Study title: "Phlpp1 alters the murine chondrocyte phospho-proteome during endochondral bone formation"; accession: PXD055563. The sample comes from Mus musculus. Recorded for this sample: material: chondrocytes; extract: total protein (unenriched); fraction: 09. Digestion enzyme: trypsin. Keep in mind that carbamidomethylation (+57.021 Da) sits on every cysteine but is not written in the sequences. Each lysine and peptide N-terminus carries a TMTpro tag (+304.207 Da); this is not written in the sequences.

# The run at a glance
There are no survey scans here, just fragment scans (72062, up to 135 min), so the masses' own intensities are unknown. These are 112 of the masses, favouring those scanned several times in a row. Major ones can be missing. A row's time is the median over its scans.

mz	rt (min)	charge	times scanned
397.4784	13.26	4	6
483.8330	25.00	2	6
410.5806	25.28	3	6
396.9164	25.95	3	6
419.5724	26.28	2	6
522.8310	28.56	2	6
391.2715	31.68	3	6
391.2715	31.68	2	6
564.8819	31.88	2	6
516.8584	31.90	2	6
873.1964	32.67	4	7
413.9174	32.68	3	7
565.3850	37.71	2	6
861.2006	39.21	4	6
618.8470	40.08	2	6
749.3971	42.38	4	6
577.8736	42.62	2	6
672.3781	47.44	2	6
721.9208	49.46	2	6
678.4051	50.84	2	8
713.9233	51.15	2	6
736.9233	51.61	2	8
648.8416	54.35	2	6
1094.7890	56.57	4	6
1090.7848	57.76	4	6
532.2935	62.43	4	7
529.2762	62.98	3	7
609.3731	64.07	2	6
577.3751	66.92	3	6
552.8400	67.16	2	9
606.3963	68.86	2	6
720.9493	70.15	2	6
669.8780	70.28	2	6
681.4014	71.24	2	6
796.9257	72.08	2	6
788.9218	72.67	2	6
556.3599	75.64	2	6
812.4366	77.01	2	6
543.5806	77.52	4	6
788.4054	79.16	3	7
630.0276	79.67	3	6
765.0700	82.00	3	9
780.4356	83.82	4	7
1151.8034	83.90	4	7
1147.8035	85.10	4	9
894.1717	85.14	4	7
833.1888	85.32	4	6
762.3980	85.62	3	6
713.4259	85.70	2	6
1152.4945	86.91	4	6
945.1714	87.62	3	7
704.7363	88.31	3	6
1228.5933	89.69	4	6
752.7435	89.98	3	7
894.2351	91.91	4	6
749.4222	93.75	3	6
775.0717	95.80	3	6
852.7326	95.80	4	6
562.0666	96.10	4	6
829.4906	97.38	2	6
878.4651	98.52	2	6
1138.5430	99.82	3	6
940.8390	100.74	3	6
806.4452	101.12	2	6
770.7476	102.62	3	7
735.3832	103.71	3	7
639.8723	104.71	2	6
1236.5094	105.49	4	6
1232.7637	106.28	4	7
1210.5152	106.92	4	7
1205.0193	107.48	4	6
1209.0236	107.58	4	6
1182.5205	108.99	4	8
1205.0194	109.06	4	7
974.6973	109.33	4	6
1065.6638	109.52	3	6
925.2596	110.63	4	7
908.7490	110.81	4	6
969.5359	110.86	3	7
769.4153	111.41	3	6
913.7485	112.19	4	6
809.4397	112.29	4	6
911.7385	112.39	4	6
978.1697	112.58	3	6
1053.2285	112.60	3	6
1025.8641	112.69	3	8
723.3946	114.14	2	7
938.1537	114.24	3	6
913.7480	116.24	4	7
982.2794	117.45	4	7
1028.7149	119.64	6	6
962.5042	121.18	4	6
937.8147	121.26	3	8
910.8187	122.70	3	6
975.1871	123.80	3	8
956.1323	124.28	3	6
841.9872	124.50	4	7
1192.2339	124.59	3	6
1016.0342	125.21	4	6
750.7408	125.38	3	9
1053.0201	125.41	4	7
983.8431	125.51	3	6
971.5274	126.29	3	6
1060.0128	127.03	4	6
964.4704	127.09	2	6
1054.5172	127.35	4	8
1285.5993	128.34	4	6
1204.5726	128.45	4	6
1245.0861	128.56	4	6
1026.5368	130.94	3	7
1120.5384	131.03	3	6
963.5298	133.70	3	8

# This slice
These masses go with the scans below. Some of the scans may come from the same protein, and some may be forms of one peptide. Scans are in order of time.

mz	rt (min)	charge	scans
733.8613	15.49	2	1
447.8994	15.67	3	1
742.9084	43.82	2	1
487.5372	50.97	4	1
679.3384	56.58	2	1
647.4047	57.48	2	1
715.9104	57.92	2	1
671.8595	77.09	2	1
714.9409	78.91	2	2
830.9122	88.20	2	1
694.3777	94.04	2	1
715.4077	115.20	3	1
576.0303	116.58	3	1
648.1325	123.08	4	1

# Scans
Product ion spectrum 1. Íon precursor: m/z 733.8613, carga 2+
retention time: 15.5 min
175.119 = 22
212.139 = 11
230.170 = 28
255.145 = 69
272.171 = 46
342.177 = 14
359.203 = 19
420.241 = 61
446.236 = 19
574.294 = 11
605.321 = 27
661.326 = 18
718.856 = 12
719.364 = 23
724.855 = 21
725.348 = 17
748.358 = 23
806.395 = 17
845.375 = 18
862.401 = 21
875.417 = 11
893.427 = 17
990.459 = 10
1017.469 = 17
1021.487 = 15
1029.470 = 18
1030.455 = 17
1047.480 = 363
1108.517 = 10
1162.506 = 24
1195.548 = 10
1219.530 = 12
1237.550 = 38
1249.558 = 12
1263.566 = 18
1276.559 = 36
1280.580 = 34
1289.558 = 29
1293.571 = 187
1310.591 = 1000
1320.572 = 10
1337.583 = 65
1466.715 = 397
Annotated peaks: 175.12 [y1+ +R]; 272.17 [y2+ +P]; 359.20 [y3+ +S]; 446.24 [y4+ +S]; 574.29 [y5+ +Q]; 661.33 [y6+ +S]; 748.36 [y7+ +S]; 862.40 [y8+ +N]; 990.46 [y9+ +Q]; 1047.48 [y10+ +G]; 420.24 [b1+ +D]; 605.32 [b3+ +GQ]; 719.36 [b4+ +N]; 806.40 [b5+ +S]; 893.43 [b6+ +S]; 1021.49 [b7+ +Q]; 1108.52 [b8+ +S]; 1195.55 [b9+ +S]; 255.15 [y2-NH3+]; 342.18 [y3-NH3+]; 845.38 [y8-NH3+]; 1029.47 [y10-H2O+]; 1030.46 [y10-NH3+]; 875.42 [b6-H2O+]; 724.86 [precursor-H2O++]; 725.35 [precursor-NH3++]; 1466.72 [precursor+]
Top hit: DGQNSSQSSPR, 0.99
Source protein: F-actin-uncapping protein LRRC16A (Carmil1, Q6EDY6)

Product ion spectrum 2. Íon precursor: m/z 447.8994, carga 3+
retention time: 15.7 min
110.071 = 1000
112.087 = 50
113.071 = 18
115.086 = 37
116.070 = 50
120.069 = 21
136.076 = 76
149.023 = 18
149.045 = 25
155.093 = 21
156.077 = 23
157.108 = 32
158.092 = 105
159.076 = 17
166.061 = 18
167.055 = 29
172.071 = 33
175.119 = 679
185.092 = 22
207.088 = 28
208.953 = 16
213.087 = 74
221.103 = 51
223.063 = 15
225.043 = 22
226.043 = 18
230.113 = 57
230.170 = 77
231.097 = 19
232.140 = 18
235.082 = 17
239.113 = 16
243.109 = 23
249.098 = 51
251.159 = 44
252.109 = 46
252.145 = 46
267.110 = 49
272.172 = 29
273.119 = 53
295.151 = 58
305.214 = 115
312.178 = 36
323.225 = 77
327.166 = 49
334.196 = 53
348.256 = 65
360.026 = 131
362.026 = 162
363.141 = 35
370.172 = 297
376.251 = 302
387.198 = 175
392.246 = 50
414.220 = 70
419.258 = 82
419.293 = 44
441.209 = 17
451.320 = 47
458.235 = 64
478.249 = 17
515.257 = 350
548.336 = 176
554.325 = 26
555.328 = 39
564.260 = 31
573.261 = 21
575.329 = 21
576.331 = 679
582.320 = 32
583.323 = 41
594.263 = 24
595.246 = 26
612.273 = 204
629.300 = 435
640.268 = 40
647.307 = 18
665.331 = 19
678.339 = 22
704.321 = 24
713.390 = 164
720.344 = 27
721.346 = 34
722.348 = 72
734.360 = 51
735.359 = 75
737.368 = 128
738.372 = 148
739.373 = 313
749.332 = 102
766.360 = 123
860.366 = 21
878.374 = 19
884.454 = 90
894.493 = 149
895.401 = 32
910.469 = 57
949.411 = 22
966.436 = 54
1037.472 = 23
Annotated peaks: 175.12 [y1+ +R]; 387.20 [y3+ +PD]; 458.24 [y4+ +A]; 515.26 [y5+ +G]; 629.30 [y6+ +N]; 766.36 [y7+ +H]; 895.40 [y8+ +E]; 966.44 [y9+ +A]; 376.25 [b1+ +A]; 576.33 [b3+ +AE]; 713.39 [b4+ +H]; 414.22 [b5++ +N]; 884.45 [b6+ +G]; 478.25 [b7++ +A]; 157.11 [y1-H2O+]; 158.09 [y1-NH3+]; 273.12 [y2-NH3+]; 370.17 [y3-NH3+]; 441.21 [y4-NH3+]; 612.27 [y6-NH3+]; 749.33 [y7-NH3+]; 878.37 [y8-NH3+]; 949.41 [y9-NH3+]; 348.26 [a1+]; 419.29 [a2+]; 548.34 [a3+]; 172.07 [NG internal]; 185.09 [PD-CO internal]; 213.09 [PD internal]; 239.11 [EH-CO internal]; 243.11 [NGA internal]; 249.10 [EH-H2O internal]; 252.11 [HN internal]; 267.11 [EH internal]; 110.07 [imm(H)]; 112.09 [imm(R-NH3)]; 305.21 [whole tag]
Top hit: AAEHNGAPDR, 0.99
Source protein: F-actin-uncapping protein LRRC16A (Carmil1, Q6EDY6)

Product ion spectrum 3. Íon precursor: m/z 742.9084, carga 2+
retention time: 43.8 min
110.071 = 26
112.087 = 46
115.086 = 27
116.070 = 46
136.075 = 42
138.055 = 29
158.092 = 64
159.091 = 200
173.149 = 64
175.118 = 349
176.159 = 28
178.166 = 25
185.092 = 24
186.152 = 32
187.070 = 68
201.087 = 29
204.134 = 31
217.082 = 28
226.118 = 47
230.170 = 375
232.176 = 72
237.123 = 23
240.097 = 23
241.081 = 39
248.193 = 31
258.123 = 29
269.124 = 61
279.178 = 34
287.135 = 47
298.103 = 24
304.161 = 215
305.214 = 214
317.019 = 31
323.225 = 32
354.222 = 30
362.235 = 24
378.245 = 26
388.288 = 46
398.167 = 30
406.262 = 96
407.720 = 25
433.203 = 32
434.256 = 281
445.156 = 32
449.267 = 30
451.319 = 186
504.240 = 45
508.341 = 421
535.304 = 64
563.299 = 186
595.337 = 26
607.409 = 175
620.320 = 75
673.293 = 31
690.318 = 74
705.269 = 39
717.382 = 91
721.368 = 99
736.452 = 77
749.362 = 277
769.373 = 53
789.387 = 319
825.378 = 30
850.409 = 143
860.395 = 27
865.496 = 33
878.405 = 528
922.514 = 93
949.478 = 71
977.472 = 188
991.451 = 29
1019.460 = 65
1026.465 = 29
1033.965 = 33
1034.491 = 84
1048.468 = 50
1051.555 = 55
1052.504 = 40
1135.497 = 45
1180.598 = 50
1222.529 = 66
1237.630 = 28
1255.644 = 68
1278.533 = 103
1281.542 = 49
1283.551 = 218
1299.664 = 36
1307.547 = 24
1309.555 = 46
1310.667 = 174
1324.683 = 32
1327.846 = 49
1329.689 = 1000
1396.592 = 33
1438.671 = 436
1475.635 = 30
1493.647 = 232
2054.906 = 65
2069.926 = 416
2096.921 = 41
Annotated peaks: 451.32 [y1+ +K]; 508.34 [y2+ +G]; 607.41 [y3+ +V]; 736.45 [y4+ +E]; 865.50 [y5+ +E]; 922.51 [y6+ +G]; 1051.56 [y7+ +E]; 434.26 [b1+ +E]; 563.30 [b2+ +E]; 620.32 [b3+ +G]; 749.36 [b4+ +E]; 878.41 [b5+ +E]; 977.47 [b6+ +V]; 1034.49 [b7+ +G]; 860.40 [b5-H2O+]; 406.26 [a1+]; 535.30 [a2+]; 721.37 [a4+]; 850.41 [a5+]; 949.48 [a6+]; 445.16 [EGEE internal]; 305.21 [whole tag]
Top hit: EEGEEVGK, 0.99
Source protein: Coiled-coil domain-containing protein 12 (Ccdc12, Q8R344)

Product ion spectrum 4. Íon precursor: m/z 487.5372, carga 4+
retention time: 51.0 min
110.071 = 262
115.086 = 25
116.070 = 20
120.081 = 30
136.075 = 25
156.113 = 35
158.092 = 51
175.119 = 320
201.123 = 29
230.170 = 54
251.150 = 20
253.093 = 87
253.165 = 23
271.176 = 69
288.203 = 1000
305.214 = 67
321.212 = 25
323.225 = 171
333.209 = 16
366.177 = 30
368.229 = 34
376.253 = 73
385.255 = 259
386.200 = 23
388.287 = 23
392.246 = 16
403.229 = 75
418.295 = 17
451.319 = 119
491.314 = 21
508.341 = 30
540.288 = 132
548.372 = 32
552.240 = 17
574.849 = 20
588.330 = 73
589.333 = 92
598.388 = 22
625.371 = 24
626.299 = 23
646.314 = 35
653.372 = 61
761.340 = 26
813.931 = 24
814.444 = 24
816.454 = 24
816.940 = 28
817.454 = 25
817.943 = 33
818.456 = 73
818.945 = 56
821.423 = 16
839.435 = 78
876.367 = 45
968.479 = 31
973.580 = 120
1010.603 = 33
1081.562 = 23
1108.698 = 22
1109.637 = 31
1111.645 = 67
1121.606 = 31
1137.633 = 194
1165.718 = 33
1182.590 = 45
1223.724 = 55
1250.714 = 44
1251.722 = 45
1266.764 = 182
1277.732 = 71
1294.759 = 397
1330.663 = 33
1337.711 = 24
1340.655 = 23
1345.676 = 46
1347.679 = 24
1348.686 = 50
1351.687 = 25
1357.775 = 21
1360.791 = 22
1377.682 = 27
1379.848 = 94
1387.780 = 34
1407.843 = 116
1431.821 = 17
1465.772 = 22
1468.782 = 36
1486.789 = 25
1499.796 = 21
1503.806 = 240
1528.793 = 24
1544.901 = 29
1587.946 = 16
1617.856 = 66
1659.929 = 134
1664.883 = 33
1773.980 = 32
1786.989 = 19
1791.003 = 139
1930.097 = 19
Annotated peaks: 175.12 [y1+ +R]; 288.20 [y2+ +L]; 403.23 [y3+ +D]; 540.29 [y4+ +H]; 653.37 [y5+ +L]; 392.25 [b1+ +S]; 1223.72 [b6+]; 1294.76 [b7+ +A]; 1407.84 [b8+ +L]; 1544.90 [b9+ +H]; 1659.93 [b10+ +D]; 158.09 [y1-NH3+]; 271.18 [y2-NH3+]; 386.20 [y3-NH3+]; 1277.73 [b7-NH3+]; 1266.76 [a7+]; 1379.85 [a8+]; 251.15 [LH internal]; 253.09 [HD internal]; 366.18 [LHD internal]; 110.07 [imm(H)]; 305.21 [whole tag]
Top hit: SGNLDKALHDLR, 0.50; SGNLDKALDHLR, 0.15; SGNLKDALDHLR, 0.05

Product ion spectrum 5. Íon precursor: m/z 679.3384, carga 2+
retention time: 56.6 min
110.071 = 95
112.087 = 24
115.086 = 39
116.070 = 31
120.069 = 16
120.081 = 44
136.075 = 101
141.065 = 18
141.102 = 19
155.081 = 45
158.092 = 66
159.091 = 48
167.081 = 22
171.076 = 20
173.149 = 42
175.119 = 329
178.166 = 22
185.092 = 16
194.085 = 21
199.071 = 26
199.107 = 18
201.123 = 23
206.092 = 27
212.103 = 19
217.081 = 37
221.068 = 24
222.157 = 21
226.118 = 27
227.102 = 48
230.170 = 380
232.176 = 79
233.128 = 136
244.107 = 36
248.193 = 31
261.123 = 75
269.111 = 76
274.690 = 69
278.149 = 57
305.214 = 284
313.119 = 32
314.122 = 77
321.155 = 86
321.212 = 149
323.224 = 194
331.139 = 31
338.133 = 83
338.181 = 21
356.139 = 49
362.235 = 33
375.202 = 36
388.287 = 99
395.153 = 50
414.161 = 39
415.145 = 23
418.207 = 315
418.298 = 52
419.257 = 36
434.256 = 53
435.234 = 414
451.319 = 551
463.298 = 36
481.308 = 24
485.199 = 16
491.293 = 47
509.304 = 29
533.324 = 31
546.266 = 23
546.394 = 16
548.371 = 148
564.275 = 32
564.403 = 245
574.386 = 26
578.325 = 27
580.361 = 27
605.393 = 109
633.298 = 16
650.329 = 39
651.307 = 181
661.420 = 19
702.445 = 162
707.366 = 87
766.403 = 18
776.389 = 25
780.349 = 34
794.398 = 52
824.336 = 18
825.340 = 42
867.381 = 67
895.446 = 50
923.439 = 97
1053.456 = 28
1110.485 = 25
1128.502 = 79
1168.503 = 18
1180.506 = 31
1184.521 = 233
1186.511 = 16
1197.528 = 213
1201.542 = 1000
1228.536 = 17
Annotated peaks: 175.12 [y1+ +R]; 338.18 [y2+ +Y]; 435.23 [y3+ +P]; 564.28 [y4+ +E]; 651.31 [y5+ +S]; 780.35 [y6+ +E]; 867.38 [y7+ +S]; 491.29 [b1+ +W]; 578.33 [b2+ +S]; 707.37 [b3+ +E]; 794.40 [b4+ +S]; 923.44 [b5+ +E]; 158.09 [y1-NH3+]; 321.16 [y2-NH3+]; 418.21 [y3-NH3+]; 546.27 [y4-H2O+]; 633.30 [y5-H2O+]; 776.39 [b4-H2O+]; 463.30 [a1+]; 766.40 [a4+]; 895.45 [a5+]; 112.09 [imm(R-NH3)]; 136.08 [imm(Y)]; 159.09 [imm(W)]; 305.21 [whole tag]
Top hit: WSESEPYR, 0.99
Source protein: E3 ubiquitin-protein ligase UBR5 (Ubr5, Q80TP3)

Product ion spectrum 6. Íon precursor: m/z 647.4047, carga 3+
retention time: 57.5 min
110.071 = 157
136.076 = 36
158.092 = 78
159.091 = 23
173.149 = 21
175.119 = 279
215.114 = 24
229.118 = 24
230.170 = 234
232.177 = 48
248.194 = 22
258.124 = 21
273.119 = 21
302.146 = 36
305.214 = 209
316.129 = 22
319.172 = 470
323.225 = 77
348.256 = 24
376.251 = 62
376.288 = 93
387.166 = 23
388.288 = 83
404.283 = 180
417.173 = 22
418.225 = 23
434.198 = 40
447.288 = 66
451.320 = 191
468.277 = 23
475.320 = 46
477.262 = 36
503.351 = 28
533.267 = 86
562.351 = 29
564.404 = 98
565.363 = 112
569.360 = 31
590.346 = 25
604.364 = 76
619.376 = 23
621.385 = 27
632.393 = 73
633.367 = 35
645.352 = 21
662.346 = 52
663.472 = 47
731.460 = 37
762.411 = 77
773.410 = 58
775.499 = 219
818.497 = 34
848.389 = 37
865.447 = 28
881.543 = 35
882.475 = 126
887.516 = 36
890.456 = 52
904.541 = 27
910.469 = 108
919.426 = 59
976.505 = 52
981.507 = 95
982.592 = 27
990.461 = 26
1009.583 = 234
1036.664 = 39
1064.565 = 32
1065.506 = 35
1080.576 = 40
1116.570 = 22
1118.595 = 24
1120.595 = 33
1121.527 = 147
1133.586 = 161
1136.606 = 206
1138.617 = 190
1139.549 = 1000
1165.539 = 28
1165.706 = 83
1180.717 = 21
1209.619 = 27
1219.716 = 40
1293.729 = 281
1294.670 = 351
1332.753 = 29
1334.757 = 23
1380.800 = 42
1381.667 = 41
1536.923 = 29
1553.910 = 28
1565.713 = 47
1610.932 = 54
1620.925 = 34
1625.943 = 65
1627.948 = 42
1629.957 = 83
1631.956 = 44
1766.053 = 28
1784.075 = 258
Annotated peaks: 451.32 [y1+ +K]; 565.36 [y2+ +N]; 775.50 [y4+ +PI]; 904.54 [y5+ +E]; 1536.92 [y8+ +AEK]; 404.28 [b1+ +V]; 475.32 [b2+ +A]; 604.36 [b3+ +E]; 1036.66 [b4+ +K]; 1165.71 [b5+ +E]; 887.52 [y5-NH3+]; 376.29 [a1+]; 305.21 [whole tag]
Top hit: VAEKEPINK, 0.90
Source protein: Active breakpoint cluster region-related protein (Abr, Q5SSL4)
Further peaks fit a co-eluting peptide: AAWEVDSGR (2+), giving 175.12 [y1+]; 319.17 [y3+]; 434.20 [y4+]; 447.29 [b2+]; 533.27 [y5+]; 633.37 [b3+]; 762.41 [b4+]; 848.39 [y7+]; 919.43 [y8+]; 976.51 [b6+]

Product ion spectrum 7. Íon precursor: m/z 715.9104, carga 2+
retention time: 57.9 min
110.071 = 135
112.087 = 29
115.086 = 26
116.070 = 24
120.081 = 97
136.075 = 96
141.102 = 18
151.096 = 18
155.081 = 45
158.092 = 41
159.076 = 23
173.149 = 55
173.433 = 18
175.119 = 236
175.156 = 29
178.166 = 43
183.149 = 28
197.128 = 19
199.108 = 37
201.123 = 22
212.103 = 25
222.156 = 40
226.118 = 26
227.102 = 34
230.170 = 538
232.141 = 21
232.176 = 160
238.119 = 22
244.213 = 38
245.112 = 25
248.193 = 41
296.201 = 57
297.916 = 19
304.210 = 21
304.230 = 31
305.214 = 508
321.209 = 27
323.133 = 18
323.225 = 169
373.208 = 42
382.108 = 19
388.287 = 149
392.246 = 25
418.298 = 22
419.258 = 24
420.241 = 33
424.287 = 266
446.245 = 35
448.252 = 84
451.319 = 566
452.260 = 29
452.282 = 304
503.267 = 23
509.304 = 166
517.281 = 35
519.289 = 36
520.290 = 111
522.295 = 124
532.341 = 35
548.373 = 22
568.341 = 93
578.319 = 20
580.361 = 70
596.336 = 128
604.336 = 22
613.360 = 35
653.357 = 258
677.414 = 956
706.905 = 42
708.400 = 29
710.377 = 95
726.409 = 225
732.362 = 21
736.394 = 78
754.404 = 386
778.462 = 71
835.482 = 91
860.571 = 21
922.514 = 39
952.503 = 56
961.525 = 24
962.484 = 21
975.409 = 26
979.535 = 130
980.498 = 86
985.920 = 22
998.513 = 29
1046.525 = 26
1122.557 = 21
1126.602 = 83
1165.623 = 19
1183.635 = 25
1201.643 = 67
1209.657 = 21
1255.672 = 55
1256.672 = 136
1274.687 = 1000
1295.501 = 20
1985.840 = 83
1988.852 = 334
Annotated peaks: 451.32 [y1+ +K]; 580.36 [y2+ +E]; 677.41 [y3+ +P]; 778.46 [y4+ +T]; 835.48 [y5+ +G]; 922.51 [y6+ +S]; 979.54 [y7+ +G]; 452.28 [b1+ +F]; 509.30 [b2+ +G]; 596.34 [b3+ +S]; 653.36 [b4+ +G]; 754.40 [b5+ +T]; 980.50 [b7+ +PE]; 961.53 [y7-H2O+]; 578.32 [b3-H2O+]; 736.39 [b5-H2O+]; 962.48 [b7-H2O+]; 424.29 [a1+]; 568.34 [a3+]; 726.41 [a5+]; 952.50 [a7+]; 706.91 [precursor-H2O++]; 120.08 [imm(F)]; 305.21 [whole tag]
Top hit: FGSGTPEK, 0.99
Source protein: F-actin-uncapping protein LRRC16A (Carmil1, Q6EDY6)

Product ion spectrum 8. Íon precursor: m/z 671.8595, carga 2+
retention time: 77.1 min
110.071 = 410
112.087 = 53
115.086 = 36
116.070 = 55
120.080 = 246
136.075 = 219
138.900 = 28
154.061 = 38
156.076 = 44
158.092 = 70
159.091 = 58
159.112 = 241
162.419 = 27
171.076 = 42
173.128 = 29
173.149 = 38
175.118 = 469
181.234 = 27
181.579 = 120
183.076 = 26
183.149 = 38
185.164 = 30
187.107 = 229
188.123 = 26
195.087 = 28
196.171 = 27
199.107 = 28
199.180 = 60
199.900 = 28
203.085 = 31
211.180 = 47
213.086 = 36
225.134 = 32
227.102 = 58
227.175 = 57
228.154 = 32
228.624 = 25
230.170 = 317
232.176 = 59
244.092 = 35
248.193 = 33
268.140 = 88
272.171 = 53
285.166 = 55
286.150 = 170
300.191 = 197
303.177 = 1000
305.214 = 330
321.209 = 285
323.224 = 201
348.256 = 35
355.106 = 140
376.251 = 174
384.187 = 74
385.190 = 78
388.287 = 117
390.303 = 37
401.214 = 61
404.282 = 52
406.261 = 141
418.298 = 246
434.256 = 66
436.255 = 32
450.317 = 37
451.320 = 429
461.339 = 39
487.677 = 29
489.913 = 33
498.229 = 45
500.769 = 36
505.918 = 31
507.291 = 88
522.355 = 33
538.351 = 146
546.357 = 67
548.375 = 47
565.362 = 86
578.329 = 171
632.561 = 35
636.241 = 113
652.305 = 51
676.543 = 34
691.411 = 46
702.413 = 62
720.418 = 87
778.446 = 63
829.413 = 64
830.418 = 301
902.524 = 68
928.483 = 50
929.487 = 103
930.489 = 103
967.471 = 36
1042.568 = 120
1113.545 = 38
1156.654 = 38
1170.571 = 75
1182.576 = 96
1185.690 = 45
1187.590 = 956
Annotated peaks: 175.12 [y1+ +R]; 303.18 [y2+ +Q]; 652.31 [y5+ +SFD]; 967.47 [y8+ +MAL]; 376.25 [b1+ +A]; 507.29 [b2+ +M]; 578.33 [b3+ +A]; 691.41 [b4+ +L]; 778.45 [b5+ +S]; 158.09 [y1-NH3+]; 285.17 [y2-H2O+]; 286.15 [y2-NH3+]; 348.26 [a1+]; 112.09 [imm(R-NH3)]; 120.08 [imm(F)]; 305.21 [whole tag]
Top hit: AMALSFDQR, 0.99
Source protein: Lipopolysaccharide-responsive and beige-like anchor protein (Lrba, Q9ESE1)

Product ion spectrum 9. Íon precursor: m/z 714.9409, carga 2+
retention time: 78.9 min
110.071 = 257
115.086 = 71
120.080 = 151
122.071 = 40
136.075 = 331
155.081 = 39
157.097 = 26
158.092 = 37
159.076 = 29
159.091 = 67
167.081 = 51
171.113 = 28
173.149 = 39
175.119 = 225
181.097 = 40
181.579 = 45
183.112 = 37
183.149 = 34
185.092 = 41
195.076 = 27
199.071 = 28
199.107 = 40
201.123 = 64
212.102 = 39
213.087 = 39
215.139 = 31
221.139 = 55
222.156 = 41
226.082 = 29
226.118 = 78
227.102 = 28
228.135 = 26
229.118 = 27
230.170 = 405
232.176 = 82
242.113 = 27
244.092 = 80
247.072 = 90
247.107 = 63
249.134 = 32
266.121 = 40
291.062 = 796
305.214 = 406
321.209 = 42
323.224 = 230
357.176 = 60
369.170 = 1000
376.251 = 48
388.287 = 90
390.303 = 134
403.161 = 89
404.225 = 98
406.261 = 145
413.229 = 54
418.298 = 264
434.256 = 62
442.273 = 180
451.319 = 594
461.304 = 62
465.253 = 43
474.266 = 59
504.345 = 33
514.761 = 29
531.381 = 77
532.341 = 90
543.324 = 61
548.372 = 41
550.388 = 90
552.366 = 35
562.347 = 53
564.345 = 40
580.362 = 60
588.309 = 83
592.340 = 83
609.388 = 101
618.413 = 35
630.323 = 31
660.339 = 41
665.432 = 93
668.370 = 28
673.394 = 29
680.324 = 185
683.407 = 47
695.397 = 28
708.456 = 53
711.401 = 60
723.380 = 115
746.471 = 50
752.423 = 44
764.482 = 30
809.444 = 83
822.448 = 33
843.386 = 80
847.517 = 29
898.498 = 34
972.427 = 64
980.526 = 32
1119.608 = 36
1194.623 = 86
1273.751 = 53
Annotated peaks: 451.32 [y1+ +K]; 683.41 [y3+ +TM]; 898.50 [y5+ +SQ]; 418.30 [b1+ +L]; 531.38 [b2+ +L]; 618.41 [b3+ +S]; 746.47 [b4+ +Q]; 847.52 [b5+ +T]; 564.35 [y2-H2O+]; 390.30 [a1+]; 305.21 [whole tag]
Top hit: LLSQTMK, 0.90
Source protein: Lipopolysaccharide-responsive and beige-like anchor protein (Lrba, Q9ESE1)
Further peaks fit a co-eluting peptide: TWMVGTK (2+), giving 552.37 [y2+]; 592.34 [b2+]; 609.39 [y3+]; 708.46 [y4+]; 723.38 [b3+]; 822.45 [b4+]

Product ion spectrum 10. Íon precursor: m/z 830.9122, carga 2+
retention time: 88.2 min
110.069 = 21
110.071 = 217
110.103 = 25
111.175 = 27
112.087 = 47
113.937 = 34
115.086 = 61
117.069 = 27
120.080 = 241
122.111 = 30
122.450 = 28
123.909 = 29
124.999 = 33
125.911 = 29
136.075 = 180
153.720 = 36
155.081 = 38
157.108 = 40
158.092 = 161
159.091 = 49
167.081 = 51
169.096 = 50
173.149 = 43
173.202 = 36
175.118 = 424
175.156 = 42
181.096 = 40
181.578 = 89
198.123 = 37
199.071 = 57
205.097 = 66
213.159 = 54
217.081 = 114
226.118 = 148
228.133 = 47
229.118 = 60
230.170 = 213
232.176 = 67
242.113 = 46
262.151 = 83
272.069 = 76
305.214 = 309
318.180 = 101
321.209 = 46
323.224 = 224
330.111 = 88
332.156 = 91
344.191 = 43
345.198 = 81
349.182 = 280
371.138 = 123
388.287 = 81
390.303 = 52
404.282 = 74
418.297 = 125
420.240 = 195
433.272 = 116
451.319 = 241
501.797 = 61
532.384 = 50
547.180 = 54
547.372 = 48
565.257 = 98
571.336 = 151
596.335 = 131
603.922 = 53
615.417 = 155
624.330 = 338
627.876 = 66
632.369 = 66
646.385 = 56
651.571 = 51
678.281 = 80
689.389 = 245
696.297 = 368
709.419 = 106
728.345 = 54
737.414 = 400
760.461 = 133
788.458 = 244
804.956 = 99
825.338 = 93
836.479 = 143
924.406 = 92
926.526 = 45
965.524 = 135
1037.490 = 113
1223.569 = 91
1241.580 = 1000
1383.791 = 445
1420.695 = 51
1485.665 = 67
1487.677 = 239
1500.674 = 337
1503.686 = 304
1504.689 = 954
Annotated peaks: 175.12 [y1+ +R]; 262.15 [y2+ +S]; 349.18 [y3+ +S]; 565.26 [y5+ +SE]; 696.30 [y6+ +M]; 825.34 [y7+ +E]; 924.41 [y8+ +V]; 1037.49 [y9+ +L]; 1241.58 [y11+ +GF]; 420.24 [b1+ +D]; 624.33 [b3+ +GF]; 737.41 [b4+ +L]; 836.48 [b5+ +V]; 965.52 [b6+ +E]; 157.11 [y1-H2O+]; 158.09 [y1-NH3+]; 332.16 [y3-NH3+]; 678.28 [y6-H2O+]; 1223.57 [y11-H2O+]; 596.34 [a3+]; 709.42 [a4+]; 318.18 [GFL internal]; 112.09 [imm(R-NH3)]; 120.08 [imm(F)]; 305.21 [whole tag]
Top hit: DGFLVEMSESSR, 0.99
Source protein: Active breakpoint cluster region-related protein (Abr, Q5SSL4)

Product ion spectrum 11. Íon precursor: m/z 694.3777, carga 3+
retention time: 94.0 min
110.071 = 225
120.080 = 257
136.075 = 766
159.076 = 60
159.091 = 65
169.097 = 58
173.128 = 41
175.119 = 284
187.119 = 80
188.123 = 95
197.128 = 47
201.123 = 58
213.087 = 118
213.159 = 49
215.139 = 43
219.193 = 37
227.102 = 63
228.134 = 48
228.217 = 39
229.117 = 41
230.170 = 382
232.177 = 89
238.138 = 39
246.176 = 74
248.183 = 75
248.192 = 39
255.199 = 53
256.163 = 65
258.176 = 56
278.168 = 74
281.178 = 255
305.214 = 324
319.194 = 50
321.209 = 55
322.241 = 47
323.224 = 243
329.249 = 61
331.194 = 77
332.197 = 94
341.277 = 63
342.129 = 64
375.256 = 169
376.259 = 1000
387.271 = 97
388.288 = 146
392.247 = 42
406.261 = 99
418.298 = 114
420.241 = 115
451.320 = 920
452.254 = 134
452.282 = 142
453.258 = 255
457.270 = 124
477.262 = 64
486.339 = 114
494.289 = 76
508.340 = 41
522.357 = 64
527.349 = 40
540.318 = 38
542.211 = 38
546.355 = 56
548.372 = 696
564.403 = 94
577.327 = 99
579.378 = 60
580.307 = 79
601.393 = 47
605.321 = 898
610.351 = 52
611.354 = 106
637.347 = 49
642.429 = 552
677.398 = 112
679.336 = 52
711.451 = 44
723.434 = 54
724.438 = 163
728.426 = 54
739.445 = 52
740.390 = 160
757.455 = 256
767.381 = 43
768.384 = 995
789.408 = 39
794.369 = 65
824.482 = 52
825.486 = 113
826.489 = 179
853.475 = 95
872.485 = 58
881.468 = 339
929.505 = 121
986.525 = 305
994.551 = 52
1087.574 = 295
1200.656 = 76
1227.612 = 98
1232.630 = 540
Annotated peaks: 175.12 [y1+ +R]; 387.27 [y3+ +IV]; 486.34 [y4+ +V]; 642.43 [y6+ +GV]; 757.46 [y7+ +N[+0.9840]]; 872.49 [y8+ +D]; 929.51 [y9+ +G]; 986.53 [y10+ +G]; 1087.57 [y11+ +T]; 1200.66 [y12+ +L]; 420.24 [b1+ +D]; 477.26 [b2+ +G]; 605.32 [b3+ +Q]; 768.38 [b4+ +Y]; 881.47 [b5+ +L]; 994.55 [b6+ +L]; 392.25 [a1+]; 577.33 [a3+]; 740.39 [a4+]; 853.48 [a5+]; 136.08 [imm(Y)]; 305.21 [whole tag]
Top hit: DGQYLLTGGDN[+0.9840]GVVIVR, 0.99
Source protein: Lipopolysaccharide-responsive and beige-like anchor protein (Lrba, Q9ESE1)

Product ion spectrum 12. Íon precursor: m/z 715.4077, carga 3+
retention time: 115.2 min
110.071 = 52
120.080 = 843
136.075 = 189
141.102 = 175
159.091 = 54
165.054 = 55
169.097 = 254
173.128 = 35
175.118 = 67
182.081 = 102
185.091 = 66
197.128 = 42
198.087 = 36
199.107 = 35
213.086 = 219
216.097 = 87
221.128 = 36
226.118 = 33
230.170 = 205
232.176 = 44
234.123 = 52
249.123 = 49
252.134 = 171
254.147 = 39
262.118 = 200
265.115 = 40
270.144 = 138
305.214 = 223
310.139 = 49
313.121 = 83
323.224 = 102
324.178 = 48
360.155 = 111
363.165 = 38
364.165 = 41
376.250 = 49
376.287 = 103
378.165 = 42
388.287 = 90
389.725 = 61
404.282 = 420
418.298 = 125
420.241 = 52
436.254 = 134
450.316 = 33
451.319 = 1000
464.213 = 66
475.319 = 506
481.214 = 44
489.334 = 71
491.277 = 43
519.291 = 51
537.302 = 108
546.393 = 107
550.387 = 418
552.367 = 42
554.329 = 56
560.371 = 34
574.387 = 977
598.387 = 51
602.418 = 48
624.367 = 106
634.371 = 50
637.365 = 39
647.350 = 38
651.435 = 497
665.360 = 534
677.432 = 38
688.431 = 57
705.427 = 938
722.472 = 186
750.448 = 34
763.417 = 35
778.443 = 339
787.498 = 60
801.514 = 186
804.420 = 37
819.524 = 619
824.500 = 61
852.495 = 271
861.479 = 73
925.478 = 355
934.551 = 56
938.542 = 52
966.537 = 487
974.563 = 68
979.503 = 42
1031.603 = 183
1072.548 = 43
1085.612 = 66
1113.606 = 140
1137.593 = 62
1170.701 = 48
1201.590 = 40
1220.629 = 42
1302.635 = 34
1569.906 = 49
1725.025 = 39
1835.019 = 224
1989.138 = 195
Annotated peaks: 451.32 [y1+ +K]; 550.39 [y2+ +V]; 651.44 [y3+ +T]; 722.47 [y4+ +A]; 819.52 [y5+ +P]; 934.55 [y6+ +D]; 1031.60 [y7+ +P]; 404.28 [b1+ +V]; 475.32 [b2+ +A]; 574.39 [b3+ +V]; 705.43 [b4+ +M]; 852.50 [b5+ +F]; 966.54 [b6+ +N]; 1113.61 [b7+ +F]; 801.51 [y5-H2O+]; 376.29 [a1+]; 546.39 [a3+]; 677.43 [a4+]; 824.50 [a5+]; 938.54 [a6+]; 1085.61 [a7+]; 141.10 [PA-CO internal]; 169.10 [PA internal]; 185.09 [PD-CO internal]; 213.09 [PD internal]; 234.12 [FN-CO internal]; 252.13 [PAT-H2O internal]; 262.12 [FN internal]; 270.14 [PAT internal]; 310.14 [PDP internal]; 360.16 [FPD internal]; 120.08 [imm(F)]; 305.21 [whole tag]
Top hit: VAVMFNFPDPATVK, 0.99
Source protein: Lipopolysaccharide-responsive and beige-like anchor protein (Lrba, Q9ESE1)

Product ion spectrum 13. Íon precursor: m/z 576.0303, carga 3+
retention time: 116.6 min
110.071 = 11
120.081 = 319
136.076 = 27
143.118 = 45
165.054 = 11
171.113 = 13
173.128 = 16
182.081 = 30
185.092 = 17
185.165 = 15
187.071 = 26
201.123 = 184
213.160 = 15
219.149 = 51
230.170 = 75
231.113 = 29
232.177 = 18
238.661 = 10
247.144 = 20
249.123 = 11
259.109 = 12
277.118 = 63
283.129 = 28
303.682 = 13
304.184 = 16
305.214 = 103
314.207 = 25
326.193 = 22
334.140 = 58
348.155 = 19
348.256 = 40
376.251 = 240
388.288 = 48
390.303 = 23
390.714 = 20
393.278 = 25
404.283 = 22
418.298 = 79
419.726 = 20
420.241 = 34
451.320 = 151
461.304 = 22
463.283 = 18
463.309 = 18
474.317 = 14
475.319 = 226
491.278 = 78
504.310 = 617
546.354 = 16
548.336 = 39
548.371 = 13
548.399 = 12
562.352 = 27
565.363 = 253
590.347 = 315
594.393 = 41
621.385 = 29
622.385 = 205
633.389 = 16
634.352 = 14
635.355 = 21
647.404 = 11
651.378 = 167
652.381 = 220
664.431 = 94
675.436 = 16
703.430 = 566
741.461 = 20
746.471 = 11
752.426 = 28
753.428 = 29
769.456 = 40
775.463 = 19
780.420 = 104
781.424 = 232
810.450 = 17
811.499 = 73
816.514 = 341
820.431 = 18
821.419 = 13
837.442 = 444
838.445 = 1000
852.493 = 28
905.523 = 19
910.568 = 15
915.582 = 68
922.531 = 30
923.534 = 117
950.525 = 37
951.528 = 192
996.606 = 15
Annotated peaks: 451.32 [y1+ +K]; 565.36 [y2+ +N]; 664.43 [y3+ +V]; 811.50 [y4+ +F]; 910.57 [y5+ +V]; 420.24 [b1+ +D]; 491.28 [b2+ +A]; 590.35 [b3+ +V]; 703.43 [b4+ +L]; 816.51 [b5+ +L]; 915.58 [b6+ +V]; 548.34 [y2-NH3+]; 647.40 [y3-NH3+]; 463.28 [a2+]; 562.35 [a3+]; 675.44 [a4+]; 120.08 [imm(F)]; 305.21 [whole tag]
Top hit: DAVLLVFVNK, 0.99
Source protein: ADP-ribosylation factor 2 (Arf2, Q8BSL7)

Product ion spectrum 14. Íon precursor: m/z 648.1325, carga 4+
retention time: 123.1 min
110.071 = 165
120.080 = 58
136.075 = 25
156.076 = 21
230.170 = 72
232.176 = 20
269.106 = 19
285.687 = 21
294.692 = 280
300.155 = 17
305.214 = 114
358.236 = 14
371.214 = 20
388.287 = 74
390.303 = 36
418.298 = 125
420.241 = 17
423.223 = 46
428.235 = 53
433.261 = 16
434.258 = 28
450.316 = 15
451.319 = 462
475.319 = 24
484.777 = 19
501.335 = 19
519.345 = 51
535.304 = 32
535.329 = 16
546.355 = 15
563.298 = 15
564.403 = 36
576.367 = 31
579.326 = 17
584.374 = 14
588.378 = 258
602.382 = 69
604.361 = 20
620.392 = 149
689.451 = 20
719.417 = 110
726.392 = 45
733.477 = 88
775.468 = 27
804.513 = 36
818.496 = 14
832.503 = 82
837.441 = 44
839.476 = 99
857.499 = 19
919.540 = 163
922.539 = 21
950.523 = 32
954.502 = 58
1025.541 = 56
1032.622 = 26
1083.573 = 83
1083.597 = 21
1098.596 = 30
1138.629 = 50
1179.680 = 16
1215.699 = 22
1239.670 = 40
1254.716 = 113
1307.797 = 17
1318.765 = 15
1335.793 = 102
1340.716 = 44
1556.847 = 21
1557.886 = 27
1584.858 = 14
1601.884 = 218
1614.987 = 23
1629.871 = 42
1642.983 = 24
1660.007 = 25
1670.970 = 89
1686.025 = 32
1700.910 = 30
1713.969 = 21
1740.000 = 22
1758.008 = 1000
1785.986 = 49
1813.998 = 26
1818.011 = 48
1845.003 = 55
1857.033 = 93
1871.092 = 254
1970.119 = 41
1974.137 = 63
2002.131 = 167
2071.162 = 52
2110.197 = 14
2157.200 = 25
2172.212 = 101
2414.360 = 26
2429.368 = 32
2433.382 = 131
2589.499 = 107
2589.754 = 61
Annotated peaks: 451.32 [y1+ +K]; 588.38 [y2+ +H]; 294.69 [y2++]; 719.42 [y3+ +M]; 832.50 [y4+ +L]; 1254.72 [y8+]; 1557.89 [y10+ +FR]; 1670.97 [y11+ +L]; 1785.99 [y12+ +D]; 1857.03 [y13+ +A]; 1970.12 [y14+ +L]; 2071.16 [y15+ +T]; 2172.21 [y16+ +T]; 418.30 [b1+ +L]; 519.35 [b2+ +T]; 620.39 [b3+ +T]; 733.48 [b4+ +L]; 804.51 [b5+ +A]; 919.54 [b6+ +D]; 1032.62 [b7+ +L]; 1335.79 [b9+ +FR]; 1642.98 [b12+ +PPI]; 1758.01 [b13+ +D]; 1871.09 [b14+ +L]; 2002.13 [b15+ +M]; 501.34 [b2-H2O+]; 602.38 [b3-H2O+]; 1318.77 [b9-NH3+]; 1740.00 [b13-H2O+]; 390.30 [a1+]; 1307.80 [a9+]; 1614.99 [a12+]; 1974.14 [a15+]; 2589.50 [precursor+]; 269.11 [MH internal]; 300.16 [LAD internal]; 423.22 [PPID internal]; 110.07 [imm(H)]; 120.08 [imm(F)]; 305.21 [whole tag]
Top hit: LTTLADLFRPPIDLMHK, 0.99
Source protein: UBX domain-containing protein 7 (Ubxn7, Q6P5G6)

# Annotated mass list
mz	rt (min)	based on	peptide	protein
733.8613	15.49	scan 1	DGQNSSQSSPR	Carmil1
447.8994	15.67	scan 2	AAEHNGAPDR	Carmil1
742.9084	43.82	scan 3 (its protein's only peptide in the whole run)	EEGEEVGK	Ccdc12 (rests on one peptide)
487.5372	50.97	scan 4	SGNLDKALHDLR (uncertain)	-
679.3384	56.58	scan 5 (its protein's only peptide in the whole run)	WSESEPYR	Ubr5 (rests on one peptide)
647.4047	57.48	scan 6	VAEKEPINK	Abr
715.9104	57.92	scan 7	FGSGTPEK	Carmil1
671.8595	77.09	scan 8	AMALSFDQR	Lrba
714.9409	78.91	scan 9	LLSQTMK	Lrba
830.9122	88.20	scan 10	DGFLVEMSESSR	Abr
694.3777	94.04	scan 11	DGQYLLTGGDN[+0.9840]GVVIVR	Lrba
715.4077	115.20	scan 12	VAVMFNFPDPATVK	Lrba
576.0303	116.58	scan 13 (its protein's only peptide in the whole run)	DAVLLVFVNK	Arf2 (rests on one peptide)
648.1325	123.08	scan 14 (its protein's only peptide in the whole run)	LTTLADLFRPPIDLMHK	Ubxn7 (rests on one peptide)

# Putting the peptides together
- Scans 1, 2 and 7: 3 peptides of F-actin-uncapping protein LRRC16A (Carmil1, Q6EDY6). These scans cover residues 1115-1124, 1225-1232 and 1315-1325 of its 1374 residues.
- Scans 6 and 10: 2 peptides of Active breakpoint cluster region-related protein (Abr, Q5SSL4). These scans cover residues 305-316 and 782-790 of its 859 residues.
- Scans 8, 9, 11 and 12: 4 peptides of Lipopolysaccharide-responsive and beige-like anchor protein (Lrba, Q9ESE1). These scans cover residues 1887-1893, 2154-2167, 2783-2799 and 2819-2827 of its 2856 residues.